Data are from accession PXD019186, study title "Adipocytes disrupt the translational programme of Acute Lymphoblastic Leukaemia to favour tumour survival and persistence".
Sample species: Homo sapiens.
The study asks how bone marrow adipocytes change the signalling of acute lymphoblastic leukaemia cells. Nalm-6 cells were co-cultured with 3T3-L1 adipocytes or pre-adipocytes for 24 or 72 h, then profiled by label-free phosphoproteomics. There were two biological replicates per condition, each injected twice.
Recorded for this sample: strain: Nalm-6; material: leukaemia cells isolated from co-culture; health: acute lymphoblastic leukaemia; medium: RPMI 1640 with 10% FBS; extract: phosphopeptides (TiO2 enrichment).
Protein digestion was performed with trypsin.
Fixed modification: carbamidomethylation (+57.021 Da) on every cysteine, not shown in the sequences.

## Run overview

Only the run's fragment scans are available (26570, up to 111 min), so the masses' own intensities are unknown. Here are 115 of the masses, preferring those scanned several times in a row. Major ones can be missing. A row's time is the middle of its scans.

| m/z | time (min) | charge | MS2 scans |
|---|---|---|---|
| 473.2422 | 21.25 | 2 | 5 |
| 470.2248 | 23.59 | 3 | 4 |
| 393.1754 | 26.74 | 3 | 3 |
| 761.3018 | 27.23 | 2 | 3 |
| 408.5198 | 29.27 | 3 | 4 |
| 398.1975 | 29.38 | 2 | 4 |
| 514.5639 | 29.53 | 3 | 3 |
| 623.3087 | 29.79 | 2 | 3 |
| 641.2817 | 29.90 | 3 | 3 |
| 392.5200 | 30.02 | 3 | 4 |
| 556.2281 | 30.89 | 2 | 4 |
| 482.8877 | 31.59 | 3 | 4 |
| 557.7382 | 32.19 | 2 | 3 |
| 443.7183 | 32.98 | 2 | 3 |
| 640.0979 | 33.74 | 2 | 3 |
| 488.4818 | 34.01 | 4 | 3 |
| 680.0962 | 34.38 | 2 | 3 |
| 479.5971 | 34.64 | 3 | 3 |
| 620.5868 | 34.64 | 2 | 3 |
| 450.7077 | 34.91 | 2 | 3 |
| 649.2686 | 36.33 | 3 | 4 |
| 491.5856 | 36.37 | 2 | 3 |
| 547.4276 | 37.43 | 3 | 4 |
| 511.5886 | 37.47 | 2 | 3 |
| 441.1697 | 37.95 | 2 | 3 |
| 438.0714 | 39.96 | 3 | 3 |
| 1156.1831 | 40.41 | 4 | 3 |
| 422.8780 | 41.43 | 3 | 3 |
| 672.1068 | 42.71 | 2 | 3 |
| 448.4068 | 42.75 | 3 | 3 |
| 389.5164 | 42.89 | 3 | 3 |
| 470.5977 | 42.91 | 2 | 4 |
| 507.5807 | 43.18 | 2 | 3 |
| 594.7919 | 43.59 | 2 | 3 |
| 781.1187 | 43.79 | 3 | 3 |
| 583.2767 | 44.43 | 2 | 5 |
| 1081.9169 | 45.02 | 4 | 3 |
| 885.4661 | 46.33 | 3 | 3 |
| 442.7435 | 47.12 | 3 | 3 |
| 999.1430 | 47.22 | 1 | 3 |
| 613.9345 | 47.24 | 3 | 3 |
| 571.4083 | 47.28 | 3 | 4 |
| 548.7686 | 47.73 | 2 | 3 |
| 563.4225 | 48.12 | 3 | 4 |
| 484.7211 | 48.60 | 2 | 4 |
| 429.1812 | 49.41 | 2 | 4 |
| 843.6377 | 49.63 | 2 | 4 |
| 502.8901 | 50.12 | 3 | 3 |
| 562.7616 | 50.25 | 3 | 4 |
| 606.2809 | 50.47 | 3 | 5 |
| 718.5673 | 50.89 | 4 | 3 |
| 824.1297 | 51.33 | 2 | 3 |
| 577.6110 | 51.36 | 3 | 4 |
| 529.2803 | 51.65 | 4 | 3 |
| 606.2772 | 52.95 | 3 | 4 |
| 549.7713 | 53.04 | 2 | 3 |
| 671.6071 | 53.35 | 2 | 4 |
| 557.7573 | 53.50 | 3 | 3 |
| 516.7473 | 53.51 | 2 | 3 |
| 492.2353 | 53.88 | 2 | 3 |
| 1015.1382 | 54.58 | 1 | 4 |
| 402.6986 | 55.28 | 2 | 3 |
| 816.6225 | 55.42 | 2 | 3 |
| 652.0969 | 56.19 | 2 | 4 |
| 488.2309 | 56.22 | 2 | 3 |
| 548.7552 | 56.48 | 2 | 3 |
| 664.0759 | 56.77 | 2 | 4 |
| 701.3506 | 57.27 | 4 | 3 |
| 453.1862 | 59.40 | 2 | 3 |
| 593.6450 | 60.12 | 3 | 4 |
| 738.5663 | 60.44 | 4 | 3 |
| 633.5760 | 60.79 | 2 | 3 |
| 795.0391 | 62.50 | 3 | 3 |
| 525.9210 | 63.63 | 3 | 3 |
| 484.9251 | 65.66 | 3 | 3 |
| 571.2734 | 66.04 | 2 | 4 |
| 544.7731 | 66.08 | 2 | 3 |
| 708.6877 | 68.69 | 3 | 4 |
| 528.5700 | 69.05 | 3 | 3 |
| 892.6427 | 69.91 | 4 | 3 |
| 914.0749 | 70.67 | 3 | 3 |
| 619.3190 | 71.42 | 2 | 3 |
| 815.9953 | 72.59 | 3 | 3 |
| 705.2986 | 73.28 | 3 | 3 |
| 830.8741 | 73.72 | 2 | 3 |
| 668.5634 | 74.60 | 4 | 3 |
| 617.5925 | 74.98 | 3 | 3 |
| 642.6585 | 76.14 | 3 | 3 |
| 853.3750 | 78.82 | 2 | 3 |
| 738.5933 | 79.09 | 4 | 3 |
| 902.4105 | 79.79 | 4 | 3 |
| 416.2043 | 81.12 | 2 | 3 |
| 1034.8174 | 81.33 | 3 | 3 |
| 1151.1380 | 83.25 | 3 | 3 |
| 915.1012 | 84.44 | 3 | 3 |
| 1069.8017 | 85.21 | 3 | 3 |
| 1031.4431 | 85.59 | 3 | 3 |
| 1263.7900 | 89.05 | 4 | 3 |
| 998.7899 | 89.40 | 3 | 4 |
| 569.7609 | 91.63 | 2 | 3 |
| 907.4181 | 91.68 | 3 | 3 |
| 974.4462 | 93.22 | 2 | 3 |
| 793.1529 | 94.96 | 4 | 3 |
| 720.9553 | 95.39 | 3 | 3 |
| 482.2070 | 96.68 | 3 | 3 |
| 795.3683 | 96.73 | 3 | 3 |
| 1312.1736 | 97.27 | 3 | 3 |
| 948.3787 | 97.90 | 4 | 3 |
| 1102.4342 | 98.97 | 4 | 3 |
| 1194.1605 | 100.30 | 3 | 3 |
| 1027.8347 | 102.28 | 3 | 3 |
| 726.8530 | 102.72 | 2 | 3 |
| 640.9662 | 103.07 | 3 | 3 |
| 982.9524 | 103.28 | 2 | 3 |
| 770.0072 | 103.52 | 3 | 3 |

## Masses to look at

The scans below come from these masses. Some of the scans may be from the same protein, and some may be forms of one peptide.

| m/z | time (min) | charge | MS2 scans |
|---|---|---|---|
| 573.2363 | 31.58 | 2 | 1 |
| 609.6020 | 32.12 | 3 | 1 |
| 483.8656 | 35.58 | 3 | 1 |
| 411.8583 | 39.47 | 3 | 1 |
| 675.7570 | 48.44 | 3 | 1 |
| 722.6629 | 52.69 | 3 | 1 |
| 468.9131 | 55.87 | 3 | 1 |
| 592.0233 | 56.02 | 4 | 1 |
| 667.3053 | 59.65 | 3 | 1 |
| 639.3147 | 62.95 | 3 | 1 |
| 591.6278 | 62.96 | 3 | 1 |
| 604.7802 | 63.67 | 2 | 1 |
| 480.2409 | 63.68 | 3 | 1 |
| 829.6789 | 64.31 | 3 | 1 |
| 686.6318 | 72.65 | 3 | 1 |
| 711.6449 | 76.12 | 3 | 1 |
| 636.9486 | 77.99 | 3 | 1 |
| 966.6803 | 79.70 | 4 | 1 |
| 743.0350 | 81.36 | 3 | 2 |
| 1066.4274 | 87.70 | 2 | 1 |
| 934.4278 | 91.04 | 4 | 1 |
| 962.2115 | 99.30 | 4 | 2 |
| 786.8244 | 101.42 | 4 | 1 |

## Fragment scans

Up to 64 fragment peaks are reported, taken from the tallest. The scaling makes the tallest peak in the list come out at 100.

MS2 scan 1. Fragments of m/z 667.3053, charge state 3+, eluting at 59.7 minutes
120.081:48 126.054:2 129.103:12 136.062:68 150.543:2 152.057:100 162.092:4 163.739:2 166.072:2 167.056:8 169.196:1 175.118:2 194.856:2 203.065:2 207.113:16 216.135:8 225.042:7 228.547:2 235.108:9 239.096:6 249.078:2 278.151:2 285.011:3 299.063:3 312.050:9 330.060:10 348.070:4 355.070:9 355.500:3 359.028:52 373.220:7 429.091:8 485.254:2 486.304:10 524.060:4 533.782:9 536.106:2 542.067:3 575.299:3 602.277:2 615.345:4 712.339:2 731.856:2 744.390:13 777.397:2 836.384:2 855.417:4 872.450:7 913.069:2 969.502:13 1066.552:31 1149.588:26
Peptide matches: {"FSDSTSKT(+79.97)PPQEELPTR": "95%"}
From: DNA endonuclease RBBP8 (RBBP8, Q99708)
Fragment annotation: 120.081 [immonium F], 1066.552 [y9], 1149.588 [y10-H3PO4], 207.113 [a2], 969.502 [y8], 744.390 [y6], 486.304 [y4], 533.782 [y9++], 235.108 [b2], 872.450 [y7], 373.220 [y3], 855.417 [y7-NH3], 615.345 [y5], 575.299 [y10-H3PO4++], 836.384 [b8-H3PO4], 485.254 [y8++], 731.856 [y12++], 175.118 [y1]

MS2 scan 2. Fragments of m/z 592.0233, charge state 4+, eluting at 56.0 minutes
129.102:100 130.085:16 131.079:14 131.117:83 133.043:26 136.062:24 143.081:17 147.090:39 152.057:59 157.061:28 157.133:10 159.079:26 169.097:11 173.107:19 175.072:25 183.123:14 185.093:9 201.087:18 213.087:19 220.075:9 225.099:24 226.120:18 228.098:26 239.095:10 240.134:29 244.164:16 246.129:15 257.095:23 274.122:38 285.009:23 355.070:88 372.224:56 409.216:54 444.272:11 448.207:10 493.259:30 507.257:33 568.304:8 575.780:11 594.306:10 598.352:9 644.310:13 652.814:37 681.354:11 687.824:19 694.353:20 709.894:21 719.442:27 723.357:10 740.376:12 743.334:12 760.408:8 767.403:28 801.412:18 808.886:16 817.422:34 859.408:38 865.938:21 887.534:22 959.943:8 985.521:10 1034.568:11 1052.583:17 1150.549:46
Peptide matches: {"LCSSAETLESHPDIGKST(+79.97)PQK": "60%", "LCSSAETLESHPDIGKS(+79.97)TPQK": "30%"}
The site of the modification is ambiguous.
From: Histone-lysine N-methyltransferase NSD2 (NSD2, O96028)
Fragment annotation, assuming the first: 129.102 [y1-H2O], 372.224 [y3], 1150.549 [y10], 274.122 [b2], 859.408 [y15++], 133.043 [immonium C(cam)], 687.824 [y12++], 1052.583 [y10-H3PO4], 130.085 [y1-NH3], 808.886 [y14++], 246.129 [a2], 644.310 [y11++], 743.334 [y13-H2O++], 575.780 [y10++]

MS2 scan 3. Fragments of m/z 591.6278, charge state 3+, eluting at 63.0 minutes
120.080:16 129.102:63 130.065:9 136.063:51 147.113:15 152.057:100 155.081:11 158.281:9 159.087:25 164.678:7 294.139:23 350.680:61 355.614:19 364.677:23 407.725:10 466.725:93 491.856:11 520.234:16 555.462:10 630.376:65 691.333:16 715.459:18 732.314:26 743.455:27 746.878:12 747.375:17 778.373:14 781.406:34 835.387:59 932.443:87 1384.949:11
Peptide matches: {"LPS(+79.97)RPPLPGSGGSQSGAK": "90%"}
From: Protein phosphatase methylesterase 1 (PPME1, Q9Y570)
Fragment annotation: 466.725 [y11++], 932.443 [y11], 630.376 [b6-H3PO4], 129.102 [y1-H2O], 835.387 [y10], 781.406 [y17-H3PO4++], 743.455 [b7-H3PO4], 364.677 [b6++], 691.333 [y8], 147.113 [y1], 778.373 [y9], 155.081 [PG internal]

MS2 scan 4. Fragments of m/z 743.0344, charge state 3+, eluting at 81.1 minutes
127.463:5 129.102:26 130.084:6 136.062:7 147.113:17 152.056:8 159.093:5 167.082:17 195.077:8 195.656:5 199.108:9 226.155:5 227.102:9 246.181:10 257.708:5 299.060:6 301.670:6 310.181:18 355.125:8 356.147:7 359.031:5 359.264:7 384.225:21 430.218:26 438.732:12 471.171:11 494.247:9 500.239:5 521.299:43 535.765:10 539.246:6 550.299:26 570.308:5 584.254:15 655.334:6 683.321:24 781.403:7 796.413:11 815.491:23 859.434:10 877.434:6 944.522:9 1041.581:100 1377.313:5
Peptide matches: {"KPSAPS(+79.97)PPDQTPEEDLVIVK": "95%"}
From: Zinc finger protein with KRAB and SCAN domains 8 (ZKSCAN8, Q15776)
Fragment annotation: 1041.581 [y9], 521.299 [y9++], 550.299 [b6-H3PO4], 129.102 [y1-H2O], 430.218 [b9-H3PO4++], 683.321 [PEEDLV internal], 815.491 [y7], 384.225 [b4], 147.113 [y1], 584.254 [PEEDL internal], 471.171 [PEED internal], 246.181 [y2], 859.434 [b9-H3PO4], 199.108 [TP internal], 944.522 [y8], 227.102 [PE internal], 494.247 [b10-H3PO4++], 359.264 [y3], 781.403 [y14-H2O++], 356.147 [PEE internal], 130.084 [y1-NH3], 539.246 [PPDQT internal], 226.155 [b2]

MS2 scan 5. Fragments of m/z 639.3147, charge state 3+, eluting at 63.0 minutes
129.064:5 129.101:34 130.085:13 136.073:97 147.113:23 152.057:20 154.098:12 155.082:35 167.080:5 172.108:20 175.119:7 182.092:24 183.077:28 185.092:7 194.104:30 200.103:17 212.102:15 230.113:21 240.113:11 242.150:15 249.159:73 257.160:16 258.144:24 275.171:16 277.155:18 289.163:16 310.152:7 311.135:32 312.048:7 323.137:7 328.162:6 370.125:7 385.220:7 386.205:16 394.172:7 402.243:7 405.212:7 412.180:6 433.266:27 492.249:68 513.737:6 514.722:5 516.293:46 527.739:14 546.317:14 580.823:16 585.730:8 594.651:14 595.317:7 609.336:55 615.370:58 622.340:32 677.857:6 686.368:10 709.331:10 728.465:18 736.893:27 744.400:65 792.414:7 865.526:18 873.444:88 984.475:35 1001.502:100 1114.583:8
Peptide matches: {"QAQTQTS(+79.97)PEHLVLQQK": "95%"}
From: Cip1-interacting zinc finger protein (CIZ1, Q9ULV3)
Fragment annotation: 129.101 [y1-H2O], 311.135 [b3-NH3], 183.077 [b2-NH3], 433.266 [y7++], 258.144 [y2-NH3], 182.092 [b2-H2O], 147.113 [y1], 172.108 [a2], 728.465 [y6], 865.526 [y7], 200.103 [b2], 257.160 [y2-H2O], 386.205 [y3-NH3], 580.823 [y10-H3PO4++], 275.171 [y2], 546.317 [y9++], 130.085 [y1-NH3], 585.730 [b10-H2O++], 385.220 [y3-H2O], 310.152 [b3-H2O], 328.162 [b3], 412.180 [b4-NH3]

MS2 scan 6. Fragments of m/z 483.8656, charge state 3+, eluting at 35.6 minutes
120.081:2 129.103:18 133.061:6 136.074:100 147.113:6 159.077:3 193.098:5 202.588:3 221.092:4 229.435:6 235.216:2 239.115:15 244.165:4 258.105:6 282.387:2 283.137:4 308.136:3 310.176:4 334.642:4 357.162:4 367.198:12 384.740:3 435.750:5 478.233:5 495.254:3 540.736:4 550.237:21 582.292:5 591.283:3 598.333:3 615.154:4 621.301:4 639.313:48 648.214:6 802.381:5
Peptide matches: {"THS(+79.97)QGGYGSQGYK": "98%"}
From: Phenylalanine--tRNA ligase alpha subunit (FARSA, Q9Y285)
Fragment annotation: 136.074 [immonium Y], 639.313 [y6], 550.237 [b6-H3PO4], 129.103 [y1-H2O], 239.115 [b2], 367.198 [y3], 147.113 [y1], 648.214 [b6], 193.098 [GY-CO internal], 802.381 [y7], 582.292 [y5], 478.233 [y4-NH3], 310.176 [y2], 621.301 [y6-H2O], 221.092 [GY internal], 283.137 [y5-NH3++], 308.136 [b3-H3PO4], 495.254 [y4]

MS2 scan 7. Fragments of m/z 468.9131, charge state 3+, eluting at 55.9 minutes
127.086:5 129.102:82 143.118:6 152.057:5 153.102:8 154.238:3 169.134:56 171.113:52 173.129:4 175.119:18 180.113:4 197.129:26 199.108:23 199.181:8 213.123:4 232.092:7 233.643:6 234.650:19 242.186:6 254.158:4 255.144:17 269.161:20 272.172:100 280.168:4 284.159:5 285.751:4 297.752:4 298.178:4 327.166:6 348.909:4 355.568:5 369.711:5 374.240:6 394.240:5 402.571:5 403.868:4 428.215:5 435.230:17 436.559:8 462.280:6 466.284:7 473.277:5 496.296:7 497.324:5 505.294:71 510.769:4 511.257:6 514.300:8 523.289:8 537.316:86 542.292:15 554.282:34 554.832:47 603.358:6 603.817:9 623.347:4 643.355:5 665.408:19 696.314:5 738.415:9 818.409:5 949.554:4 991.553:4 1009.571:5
Peptide matches: {"TPVSGSLKS(+79.97)PVPR": "99%"}
From: THO complex subunit 2 (THOC2, Q8NI27)
Fragment annotation: 272.172 [y2], 537.316 [y5-H3PO4], 505.294 [y10-H3PO4++], 169.134 [PV-CO internal], 171.113 [a2], 554.832 [y11-H3PO4++], 554.282 [y10++], 197.129 [PV internal], 199.108 [b2], 269.161 [y5-H3PO4++], 665.408 [y6-H3PO4], 234.650 [y4++], 175.119 [y1], 255.144 [y2-NH3], 435.230 [y12+++], 603.817 [y11++], 232.092 [SGS internal], 603.358 [y12-H3PO4++], 242.186 [LK internal], 1009.571 [y10-H3PO4], 428.215 [PVSGS internal], 284.159 [PVS internal], 510.769 [y9++], 298.178 [b3], 280.168 [b3-H2O]

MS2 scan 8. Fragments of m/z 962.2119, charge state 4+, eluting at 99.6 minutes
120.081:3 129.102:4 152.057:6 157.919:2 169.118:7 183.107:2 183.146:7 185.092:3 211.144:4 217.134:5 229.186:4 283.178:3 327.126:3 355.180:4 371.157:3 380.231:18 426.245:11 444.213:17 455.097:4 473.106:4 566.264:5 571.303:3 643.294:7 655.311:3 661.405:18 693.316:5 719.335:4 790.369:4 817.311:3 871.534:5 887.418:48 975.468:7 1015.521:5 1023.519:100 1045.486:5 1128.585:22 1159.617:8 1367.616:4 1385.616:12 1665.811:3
Peptide matches: {"EGGTASVATGPDS(+79.97)PSPVPLPPGKPALPGADGTPFGCPPGR": "25%", "EGGTASVATGPDSPS(+79.97)PVPLPPGKPALPGADGTPFGCPPGR": "20%", "EGGTAS(+79.97)VATGPDSPSPVPLPPGKPALPGADGTPFGCPPGR": "5%", "none of these": "50%"}
The site of the modification is ambiguous.
From: Sterile alpha motif domain-containing protein 1 (SAMD1, Q6SPF0), if the peptide is right
Fragment annotation, assuming the first: 1023.519 [y21++], 887.418 [y8], 1128.585 [y23++], 380.231 [PPGK internal], 444.213 [y8++], 1385.616 [y14], 426.245 [y4], 643.294 [y6], 693.316 [y14++], 1045.486 [y10], 211.144 [PL internal], 790.369 [y7], 1367.616 [y14-H2O], 655.311 [b8-H2O], 283.178 [PGK internal], 120.081 [immonium F], 327.126 [b4-H2O], 185.092 [PS internal], 371.157 [TGPD internal]

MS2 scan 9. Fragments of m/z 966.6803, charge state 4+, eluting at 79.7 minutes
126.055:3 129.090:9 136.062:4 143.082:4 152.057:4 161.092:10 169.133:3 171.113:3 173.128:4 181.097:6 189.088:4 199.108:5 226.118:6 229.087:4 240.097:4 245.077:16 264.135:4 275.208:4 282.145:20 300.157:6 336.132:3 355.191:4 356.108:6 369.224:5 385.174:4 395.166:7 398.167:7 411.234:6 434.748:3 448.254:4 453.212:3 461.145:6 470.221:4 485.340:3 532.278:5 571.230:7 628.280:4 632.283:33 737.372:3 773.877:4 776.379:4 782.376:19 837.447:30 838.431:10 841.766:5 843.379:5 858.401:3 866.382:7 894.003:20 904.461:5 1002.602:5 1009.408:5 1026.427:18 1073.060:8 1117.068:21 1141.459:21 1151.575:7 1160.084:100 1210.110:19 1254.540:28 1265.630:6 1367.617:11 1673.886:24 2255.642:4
Peptide matches: {"STPTTPQGKPETTFLDQGCSS(+79.97)PVLIDCPHPNCNK": "50%", "STPTTPQGKPETTFLDQGCS(+79.97)SPVLIDCPHPNCNK": "15%", "STPTT(+79.97)PQGKPETTFLDQGCSSPVLIDCPHPNCNK": "10%", "none of these": "25%"}
The site of the modification is ambiguous.
From: Zinc finger protein 608 (ZNF608, Q9ULD9), if the peptide is right
Fragment annotation, assuming the first: 632.283 [y5], 1254.540 [y10], 1141.459 [y9], 282.145 [TPT-H2O internal], 782.376 [y13++], 1026.427 [y8], 1367.617 [y11], 161.092 [a2], 571.230 [y9++], 461.145 [DQGC internal], 411.234 [PQGK internal], 300.157 [TPT internal], 1009.408 [y8-NH3], 189.088 [b2], 385.174 [y6++], 470.221 [b5-H2O], 737.372 [b14++]

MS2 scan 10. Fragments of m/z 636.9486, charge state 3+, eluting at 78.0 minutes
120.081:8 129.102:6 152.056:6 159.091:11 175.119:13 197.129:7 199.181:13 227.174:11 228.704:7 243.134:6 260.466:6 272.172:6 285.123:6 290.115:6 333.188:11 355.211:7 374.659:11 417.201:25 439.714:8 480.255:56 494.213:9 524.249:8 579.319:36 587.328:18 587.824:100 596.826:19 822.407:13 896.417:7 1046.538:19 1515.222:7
Peptide matches: {"S(+79.97)PSMHEPLQNEVFASR": "70%", "SPS(+79.97)MHEPLQNEVFASR": "20%"}
The site of the modification is ambiguous.
From: Bromo adjacent homology domain-containing 1 protein (BAHD1, Q8TBE0)
Fragment annotation, assuming the first: 480.255 [y4], 579.319 [y5], 1046.538 [y9-NH3], 822.407 [y7], 175.119 [y1], 333.188 [y3], 374.659 [b7-H3PO4++], 120.081 [immonium F]

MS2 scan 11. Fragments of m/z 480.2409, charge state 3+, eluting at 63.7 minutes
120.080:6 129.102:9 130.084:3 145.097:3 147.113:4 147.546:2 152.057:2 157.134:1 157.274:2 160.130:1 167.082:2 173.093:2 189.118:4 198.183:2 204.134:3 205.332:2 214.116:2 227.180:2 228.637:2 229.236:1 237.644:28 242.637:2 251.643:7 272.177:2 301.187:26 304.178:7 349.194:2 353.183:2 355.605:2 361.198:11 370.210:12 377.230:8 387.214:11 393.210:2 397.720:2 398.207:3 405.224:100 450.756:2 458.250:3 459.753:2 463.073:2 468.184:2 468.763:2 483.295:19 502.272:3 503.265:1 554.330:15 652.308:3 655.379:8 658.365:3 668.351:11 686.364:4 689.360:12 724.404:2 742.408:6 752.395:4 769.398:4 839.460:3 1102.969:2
Peptide matches: {"RFTPPSTALS(+79.97)PGK": "99%"}
From: Runt-related transcription factor 1 (RUNX1, Q01196)
Fragment annotation: 405.224 [b3], 301.187 [y3], 483.295 [y5-H3PO4], 554.330 [y6-H3PO4], 370.210 [y4-H3PO4], 387.214 [b3-H2O], 668.351 [b6-H2O], 129.102 [y1-H2O], 655.379 [y7-H3PO4], 377.230 [a3], 251.643 [b4++], 304.178 [b2], 120.080 [immonium F], 742.408 [y8-H3PO4], 686.364 [b6], 147.113 [y1], 769.398 [b7-H2O], 502.272 [b4], 652.308 [y6], 839.460 [y9-H3PO4], 658.365 [a6], 204.134 [y2], 130.084 [y1-NH3], 145.097 [TA-CO internal], 468.184 [y4], 468.763 [y10-H3PO4++], 242.637 [b4-H2O++], 173.093 [TA internal]

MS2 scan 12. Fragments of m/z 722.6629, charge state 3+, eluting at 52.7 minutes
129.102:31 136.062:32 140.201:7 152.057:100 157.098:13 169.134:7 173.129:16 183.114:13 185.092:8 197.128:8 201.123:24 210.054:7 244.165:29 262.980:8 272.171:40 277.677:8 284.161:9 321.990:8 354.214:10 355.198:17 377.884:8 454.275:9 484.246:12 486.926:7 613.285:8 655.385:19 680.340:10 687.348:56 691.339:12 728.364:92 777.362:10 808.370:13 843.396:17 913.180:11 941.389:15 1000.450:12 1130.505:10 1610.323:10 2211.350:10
Peptide matches: {"SPVAEEPGGGGSSSSEAKLS(+79.97)PR": "90%"}
From: SH3 domain-binding protein 5-like (SH3BP5L, Q7L8J4)
Fragment annotation: 728.364 [y16-H3PO4++], 272.171 [y2], 355.198 [b4], 157.098 [a2], 484.246 [b5], 777.362 [y16++], 680.340 [y5], 454.275 [y4-H3PO4], 284.161 [b3], 613.285 [b6], 185.092 [b2]

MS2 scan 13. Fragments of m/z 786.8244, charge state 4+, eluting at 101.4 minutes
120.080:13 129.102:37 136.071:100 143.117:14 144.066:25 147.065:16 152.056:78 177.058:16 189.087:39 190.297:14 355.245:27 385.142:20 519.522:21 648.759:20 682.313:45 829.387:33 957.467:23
Peptide matches: unidentified

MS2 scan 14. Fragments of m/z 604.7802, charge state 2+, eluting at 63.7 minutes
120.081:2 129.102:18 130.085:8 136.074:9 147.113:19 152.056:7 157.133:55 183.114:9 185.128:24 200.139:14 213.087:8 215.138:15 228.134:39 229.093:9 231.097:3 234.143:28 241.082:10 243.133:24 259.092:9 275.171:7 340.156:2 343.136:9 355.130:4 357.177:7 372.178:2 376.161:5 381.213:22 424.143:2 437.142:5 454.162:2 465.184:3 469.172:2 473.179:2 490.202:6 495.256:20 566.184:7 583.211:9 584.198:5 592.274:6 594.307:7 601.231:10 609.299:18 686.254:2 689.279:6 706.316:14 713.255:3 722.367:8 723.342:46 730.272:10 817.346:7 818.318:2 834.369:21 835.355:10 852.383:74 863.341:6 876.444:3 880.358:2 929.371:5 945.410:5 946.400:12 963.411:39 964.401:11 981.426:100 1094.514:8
Peptide matches: {"(+43.01)-AIEENNNFSK": "80%", "none of these": "20%"}
From: Stathmin (STMN1, P16949) (or a close relative), if the peptide is right
Fragment annotation: 981.426 [y8], 852.383 [y7], 723.342 [y6], 963.411 [y8-H2O], 228.134 [b2], 234.143 [y2], 243.133 [IE internal], 381.213 [y3], 834.369 [y7-H2O], 495.256 [y4], 147.113 [y1], 609.299 [y5], 129.102 [y1-H2O], 215.138 [IE-CO internal], 200.139 [a2], 706.316 [y6-NH3], 964.401 [y8-NH3], 835.355 [y7-NH3], 241.082 [EE-H2O internal], 343.136 [NNN internal], 259.092 [EE internal], 229.093 [NN internal], 130.085 [y1-NH3], 1094.514 [y9], 357.177 [b3], 490.202 [NNNF internal], 592.274 [y5-NH3], 376.161 [NNF internal], 231.097 [EE-CO internal], 372.178 [IEE internal], 120.081 [immonium F]

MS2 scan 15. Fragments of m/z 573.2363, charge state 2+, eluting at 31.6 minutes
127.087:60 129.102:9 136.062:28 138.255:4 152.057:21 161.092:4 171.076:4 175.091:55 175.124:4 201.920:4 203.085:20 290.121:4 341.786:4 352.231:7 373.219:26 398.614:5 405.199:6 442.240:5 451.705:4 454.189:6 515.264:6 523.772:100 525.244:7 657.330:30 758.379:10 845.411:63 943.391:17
Peptide matches: {"AMSTSQS(+79.97)PTR": "90%", "AMSTS(+79.97)QSPTR": "5%"}
The site of the modification is ambiguous.
From: Zinc finger protein with KRAB and SCAN domains 8 (ZKSCAN8, Q15776)
Fragment annotation, assuming the first: 845.411 [y8-H3PO4], 175.091 [a2], 657.330 [y6-H3PO4], 373.219 [y3], 203.085 [b2], 943.391 [y8], 758.379 [y7-H3PO4], 442.240 [y4-H3PO4], 290.121 [b3]

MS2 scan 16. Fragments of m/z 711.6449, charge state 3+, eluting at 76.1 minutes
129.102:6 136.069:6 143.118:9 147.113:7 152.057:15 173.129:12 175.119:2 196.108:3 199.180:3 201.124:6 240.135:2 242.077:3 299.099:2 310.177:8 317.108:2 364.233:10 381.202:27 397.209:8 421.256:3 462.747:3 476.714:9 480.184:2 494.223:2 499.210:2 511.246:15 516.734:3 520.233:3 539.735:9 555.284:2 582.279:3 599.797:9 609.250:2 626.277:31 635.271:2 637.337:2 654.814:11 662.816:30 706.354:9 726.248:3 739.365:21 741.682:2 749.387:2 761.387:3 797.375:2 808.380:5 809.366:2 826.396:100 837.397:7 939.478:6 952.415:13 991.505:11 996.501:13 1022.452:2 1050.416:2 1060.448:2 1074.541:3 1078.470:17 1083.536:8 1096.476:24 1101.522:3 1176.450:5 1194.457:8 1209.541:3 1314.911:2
Peptide matches: {"IIHGSES(+79.97)MDSGISLDNSYK": "90%", "IIHGS(+79.97)ESMDSGISLDNSYK": "10%"}
The site of the modification is ambiguous.
From: Caspase-3 (CASP3, P42574)
Fragment annotation, assuming the first: 826.396 [y7], 626.277 [y5], 1096.476 [b11-H3PO4], 739.365 [y6], 511.246 [y4], 996.501 [y9], 952.415 [b9-H3PO4], 173.129 [IS-CO internal], 364.233 [b3], 706.354 [b7-H3PO4], 476.714 [b9-H3PO4++], 310.177 [y2], 1194.457 [b11], 1083.536 [y10], 397.209 [y3], 147.113 [y1], 837.397 [b8-H3PO4], 939.478 [y8], 129.102 [y1-H2O], 201.124 [IS internal], 1176.450 [b11-H2O], 808.380 [y7-H2O], 520.233 [b10-H3PO4++], 421.256 [b4], 1209.541 [b12-H3PO4], 199.180 [a2], 317.108 [DNS internal], 609.250 [y5-NH3], 637.337 [b6], 1050.416 [b9], 494.223 [y4-NH3], 299.099 [DNS-H2O internal], 809.366 [y7-NH3]

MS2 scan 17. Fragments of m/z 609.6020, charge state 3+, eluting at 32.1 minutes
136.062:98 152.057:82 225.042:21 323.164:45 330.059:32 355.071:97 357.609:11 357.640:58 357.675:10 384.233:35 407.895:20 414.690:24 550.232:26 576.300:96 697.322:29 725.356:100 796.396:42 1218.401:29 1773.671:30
Peptide matches: {"VQRPEDASGGSS(+79.97)PSGTSK": "75%", "VQRPEDASGGS(+79.97)SPSGTSK": "10%", "VQRPEDAS(+79.97)GGSSPSGTSK": "5%"}
The site of the modification is ambiguous.
From: Ena/VASP-like protein (EVL, Q9UI08)
Fragment annotation, assuming the first: 725.356 [b6], 576.300 [y6], 323.164 [y7-H3PO4++], 796.396 [b7], 384.233 [b3]

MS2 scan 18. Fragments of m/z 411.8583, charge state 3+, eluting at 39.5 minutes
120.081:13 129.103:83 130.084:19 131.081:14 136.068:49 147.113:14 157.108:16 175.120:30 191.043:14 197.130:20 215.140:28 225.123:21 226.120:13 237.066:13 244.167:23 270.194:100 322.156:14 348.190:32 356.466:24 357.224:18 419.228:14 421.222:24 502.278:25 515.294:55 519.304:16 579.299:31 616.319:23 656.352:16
Peptide matches: {"RLS(+79.97)YNTASNK": "75%", "RLSYNT(+79.97)ASNK": "15%", "RLSY(+79.97)NTASNK": "5%"}
The site of the modification is ambiguous.
From: Large ribosomal subunit protein eL34 (RPL34, P49207)
Fragment annotation, assuming the first: 270.194 [b2], 129.103 [y1-H2O], 348.190 [y3], 502.278 [b4-H3PO4], 616.319 [b5-H3PO4], 419.228 [y4], 131.081 [y2++], 147.113 [y1]

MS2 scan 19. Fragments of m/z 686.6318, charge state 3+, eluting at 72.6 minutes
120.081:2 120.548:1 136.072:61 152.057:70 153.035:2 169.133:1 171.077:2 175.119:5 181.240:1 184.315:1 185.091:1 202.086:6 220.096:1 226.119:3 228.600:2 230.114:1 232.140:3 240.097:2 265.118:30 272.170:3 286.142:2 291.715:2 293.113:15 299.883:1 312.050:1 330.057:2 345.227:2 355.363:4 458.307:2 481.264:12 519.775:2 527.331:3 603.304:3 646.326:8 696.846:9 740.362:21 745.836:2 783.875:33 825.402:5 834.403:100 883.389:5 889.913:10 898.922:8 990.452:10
Peptide matches: {"YETSSTSAGDRYDS(+79.97)LLGR": "95%"}
From: Protein phosphatase 1 regulatory subunit 12A (PPP1R12A, O14974)
Fragment annotation: 834.403 [y16-H3PO4++], 783.875 [y15-H3PO4++], 265.118 [a2], 740.362 [y14-H3PO4++], 293.113 [b2], 481.264 [y8-H3PO4++], 696.846 [y13-H3PO4++], 898.922 [y17-H3PO4++], 646.326 [y12-H3PO4++], 175.119 [y1], 883.389 [y16++], 232.140 [y2], 527.331 [y5-H3PO4], 458.307 [y4], 745.836 [y13++], 345.227 [y3]

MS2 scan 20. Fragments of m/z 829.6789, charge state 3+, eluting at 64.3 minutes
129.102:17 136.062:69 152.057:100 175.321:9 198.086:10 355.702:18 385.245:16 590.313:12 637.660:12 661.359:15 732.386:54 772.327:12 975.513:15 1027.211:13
Peptide matches: {"S(+79.97)N(+0.98)GGGASPFHCGGTGSGSVAAAGEVSK": "55%", "none of these": "45%"}
From: Zinc finger protein 608 (ZNF608, Q9ULD9), if the peptide is right
Fragment annotation: 732.386 [y8], 129.102 [y1-H2O], 975.513 [y11], 661.359 [y7], 590.313 [y6]

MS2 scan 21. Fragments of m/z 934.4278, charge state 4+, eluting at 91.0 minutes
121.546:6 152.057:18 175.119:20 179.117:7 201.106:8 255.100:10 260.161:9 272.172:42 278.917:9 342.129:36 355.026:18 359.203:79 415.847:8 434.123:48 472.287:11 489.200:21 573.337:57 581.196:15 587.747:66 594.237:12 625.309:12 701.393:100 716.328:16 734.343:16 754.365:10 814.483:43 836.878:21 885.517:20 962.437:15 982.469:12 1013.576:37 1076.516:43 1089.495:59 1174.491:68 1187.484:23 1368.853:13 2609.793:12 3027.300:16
Peptide matches: {"EKEPSYPMPVQETQAPES(+79.97)PGENSEQALQTLSPR": "70%", "EKEPSYPMPVQET(+79.97)QAPESPGENSEQALQTLSPR": "15%", "EKEPSYPMPVQETQAPESPGENS(+79.97)EQALQTLSPR": "5%"}
The site of the modification is ambiguous.
From: Mitochondrial antiviral-signaling protein (MAVS, Q7Z434)
Fragment annotation, assuming the first: 701.393 [y6], 359.203 [y3], 573.337 [y5], 814.483 [y7], 272.172 [y2], 1013.576 [y9], 1187.484 [b21-H2O++], 175.119 [y1], 885.517 [y8], 716.328 [b6-H2O], 734.343 [b6], 962.437 [b8], 472.287 [y4]

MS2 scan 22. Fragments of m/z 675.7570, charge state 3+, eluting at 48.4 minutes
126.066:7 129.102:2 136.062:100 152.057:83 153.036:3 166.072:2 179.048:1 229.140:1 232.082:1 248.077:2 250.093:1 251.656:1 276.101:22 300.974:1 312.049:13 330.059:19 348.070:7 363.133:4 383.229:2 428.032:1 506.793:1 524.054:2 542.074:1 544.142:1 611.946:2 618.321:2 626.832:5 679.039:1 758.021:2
Peptide matches: not identified

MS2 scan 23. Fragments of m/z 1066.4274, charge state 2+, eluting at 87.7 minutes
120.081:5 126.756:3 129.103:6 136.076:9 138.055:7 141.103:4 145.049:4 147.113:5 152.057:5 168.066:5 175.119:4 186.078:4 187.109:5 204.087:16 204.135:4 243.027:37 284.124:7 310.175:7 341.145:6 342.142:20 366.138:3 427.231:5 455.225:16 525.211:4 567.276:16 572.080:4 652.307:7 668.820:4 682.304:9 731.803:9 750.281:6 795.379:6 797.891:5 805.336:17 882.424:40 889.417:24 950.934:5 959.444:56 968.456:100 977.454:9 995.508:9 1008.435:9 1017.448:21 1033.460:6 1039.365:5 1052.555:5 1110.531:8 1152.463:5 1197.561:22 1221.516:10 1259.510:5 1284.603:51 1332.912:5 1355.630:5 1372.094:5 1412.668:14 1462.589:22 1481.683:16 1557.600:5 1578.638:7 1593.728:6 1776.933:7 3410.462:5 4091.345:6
Peptide matches: {"T(+79.97)GSNIS(+79.97)GASSDISLDEQYK": "55%", "TGS(+79.97)NIS(+79.97)GASSDISLDEQYK": "40%"}
The site of the modification is ambiguous.
From: Oxysterol-binding protein 1 (OSBP, P22059)
Fragment annotation, assuming the first: 1284.603 [y11], 882.424 [y7], 1197.561 [y10], 1017.448 [precursor-H3PO4++], 342.142 [b4-H3PO4], 455.225 [b5-H3PO4], 567.276 [y4], 1481.683 [y14-H3PO4], 1412.668 [y13], 136.076 [immonium Y], 995.508 [y8], 682.304 [y5], 1110.531 [y9], 310.175 [y2], 795.379 [y6], 750.281 [b8-H3PO4], 129.103 [y1-H2O], 1039.365 [b11-H3PO4], 1355.630 [y12], 147.113 [y1], 1152.463 [b12-H3PO4], 797.891 [y15-H3PO4++]

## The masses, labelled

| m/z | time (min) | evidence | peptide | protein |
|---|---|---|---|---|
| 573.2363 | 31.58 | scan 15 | AMSTSQS(+79.97)PTR (site uncertain) | ZKSCAN8 |
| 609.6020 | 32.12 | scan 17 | VQRPEDASGGSS(+79.97)PSGTSK (site uncertain) | EVL |
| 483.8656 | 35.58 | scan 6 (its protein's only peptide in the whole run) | THS(+79.97)QGGYGSQGYK | FARSA (rests on one peptide) |
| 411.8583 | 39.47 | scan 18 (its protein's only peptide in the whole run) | RLS(+79.97)YNTASNK (site uncertain) | RPL34 (rests on one peptide) |
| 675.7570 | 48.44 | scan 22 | unlabelled | - |
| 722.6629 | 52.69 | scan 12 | SPVAEEPGGGGSSSSEAKLS(+79.97)PR | SH3BP5L |
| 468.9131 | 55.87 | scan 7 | TPVSGSLKS(+79.97)PVPR | THOC2 |
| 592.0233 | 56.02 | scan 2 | LCSSAETLESHPDIGKST(+79.97)PQK (site uncertain) | NSD2 |
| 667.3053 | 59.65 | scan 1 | FSDSTSKT(+79.97)PPQEELPTR | RBBP8 |
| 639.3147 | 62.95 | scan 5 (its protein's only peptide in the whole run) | QAQTQTS(+79.97)PEHLVLQQK | CIZ1 (rests on one peptide) |
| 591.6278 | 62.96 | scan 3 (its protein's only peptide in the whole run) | LPS(+79.97)RPPLPGSGGSQSGAK | PPME1 (rests on one peptide) |
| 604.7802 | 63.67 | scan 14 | (+43.01)-AIEENNNFSK (uncertain) | STMN1 (or a close relative), if the peptide is right |
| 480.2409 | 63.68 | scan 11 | RFTPPSTALS(+79.97)PGK | RUNX1 |
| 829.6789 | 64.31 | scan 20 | S(+79.97)N(+0.98)GGGASPFHCGGTGSGSVAAAGEVSK (uncertain) | ZNF608, if the peptide is right |
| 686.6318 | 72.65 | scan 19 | YETSSTSAGDRYDS(+79.97)LLGR | PPP1R12A |
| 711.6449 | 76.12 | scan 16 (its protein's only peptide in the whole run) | IIHGSES(+79.97)MDSGISLDNSYK (site uncertain) | CASP3 (rests on one peptide) |
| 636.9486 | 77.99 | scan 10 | S(+79.97)PSMHEPLQNEVFASR (site uncertain) | BAHD1 |
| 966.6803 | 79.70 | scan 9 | STPTTPQGKPETTFLDQGCSS(+79.97)PVLIDCPHPNCNK (uncertain) | ZNF608, if the peptide is right |
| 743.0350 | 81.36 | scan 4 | KPSAPS(+79.97)PPDQTPEEDLVIVK | ZKSCAN8 |
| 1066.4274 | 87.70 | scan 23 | T(+79.97)GSNIS(+79.97)GASSDISLDEQYK (site uncertain) | OSBP |
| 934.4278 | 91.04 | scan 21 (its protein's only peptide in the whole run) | EKEPSYPMPVQETQAPES(+79.97)PGENSEQALQTLSPR (site uncertain) | MAVS (rests on one peptide) |
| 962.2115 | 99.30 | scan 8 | EGGTASVATGPDS(+79.97)PSPVPLPPGKPALPGADGTPFGCPPGR (only a guess) | SAMD1, if the peptide is right |
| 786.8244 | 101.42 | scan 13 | unlabelled | - |

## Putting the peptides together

- Scans 4 and 15: 2 peptides of Zinc finger protein with KRAB and SCAN domains 8 (ZKSCAN8, Q15776). These scans cover residues 7-26 and 187-196 of its 578 residues.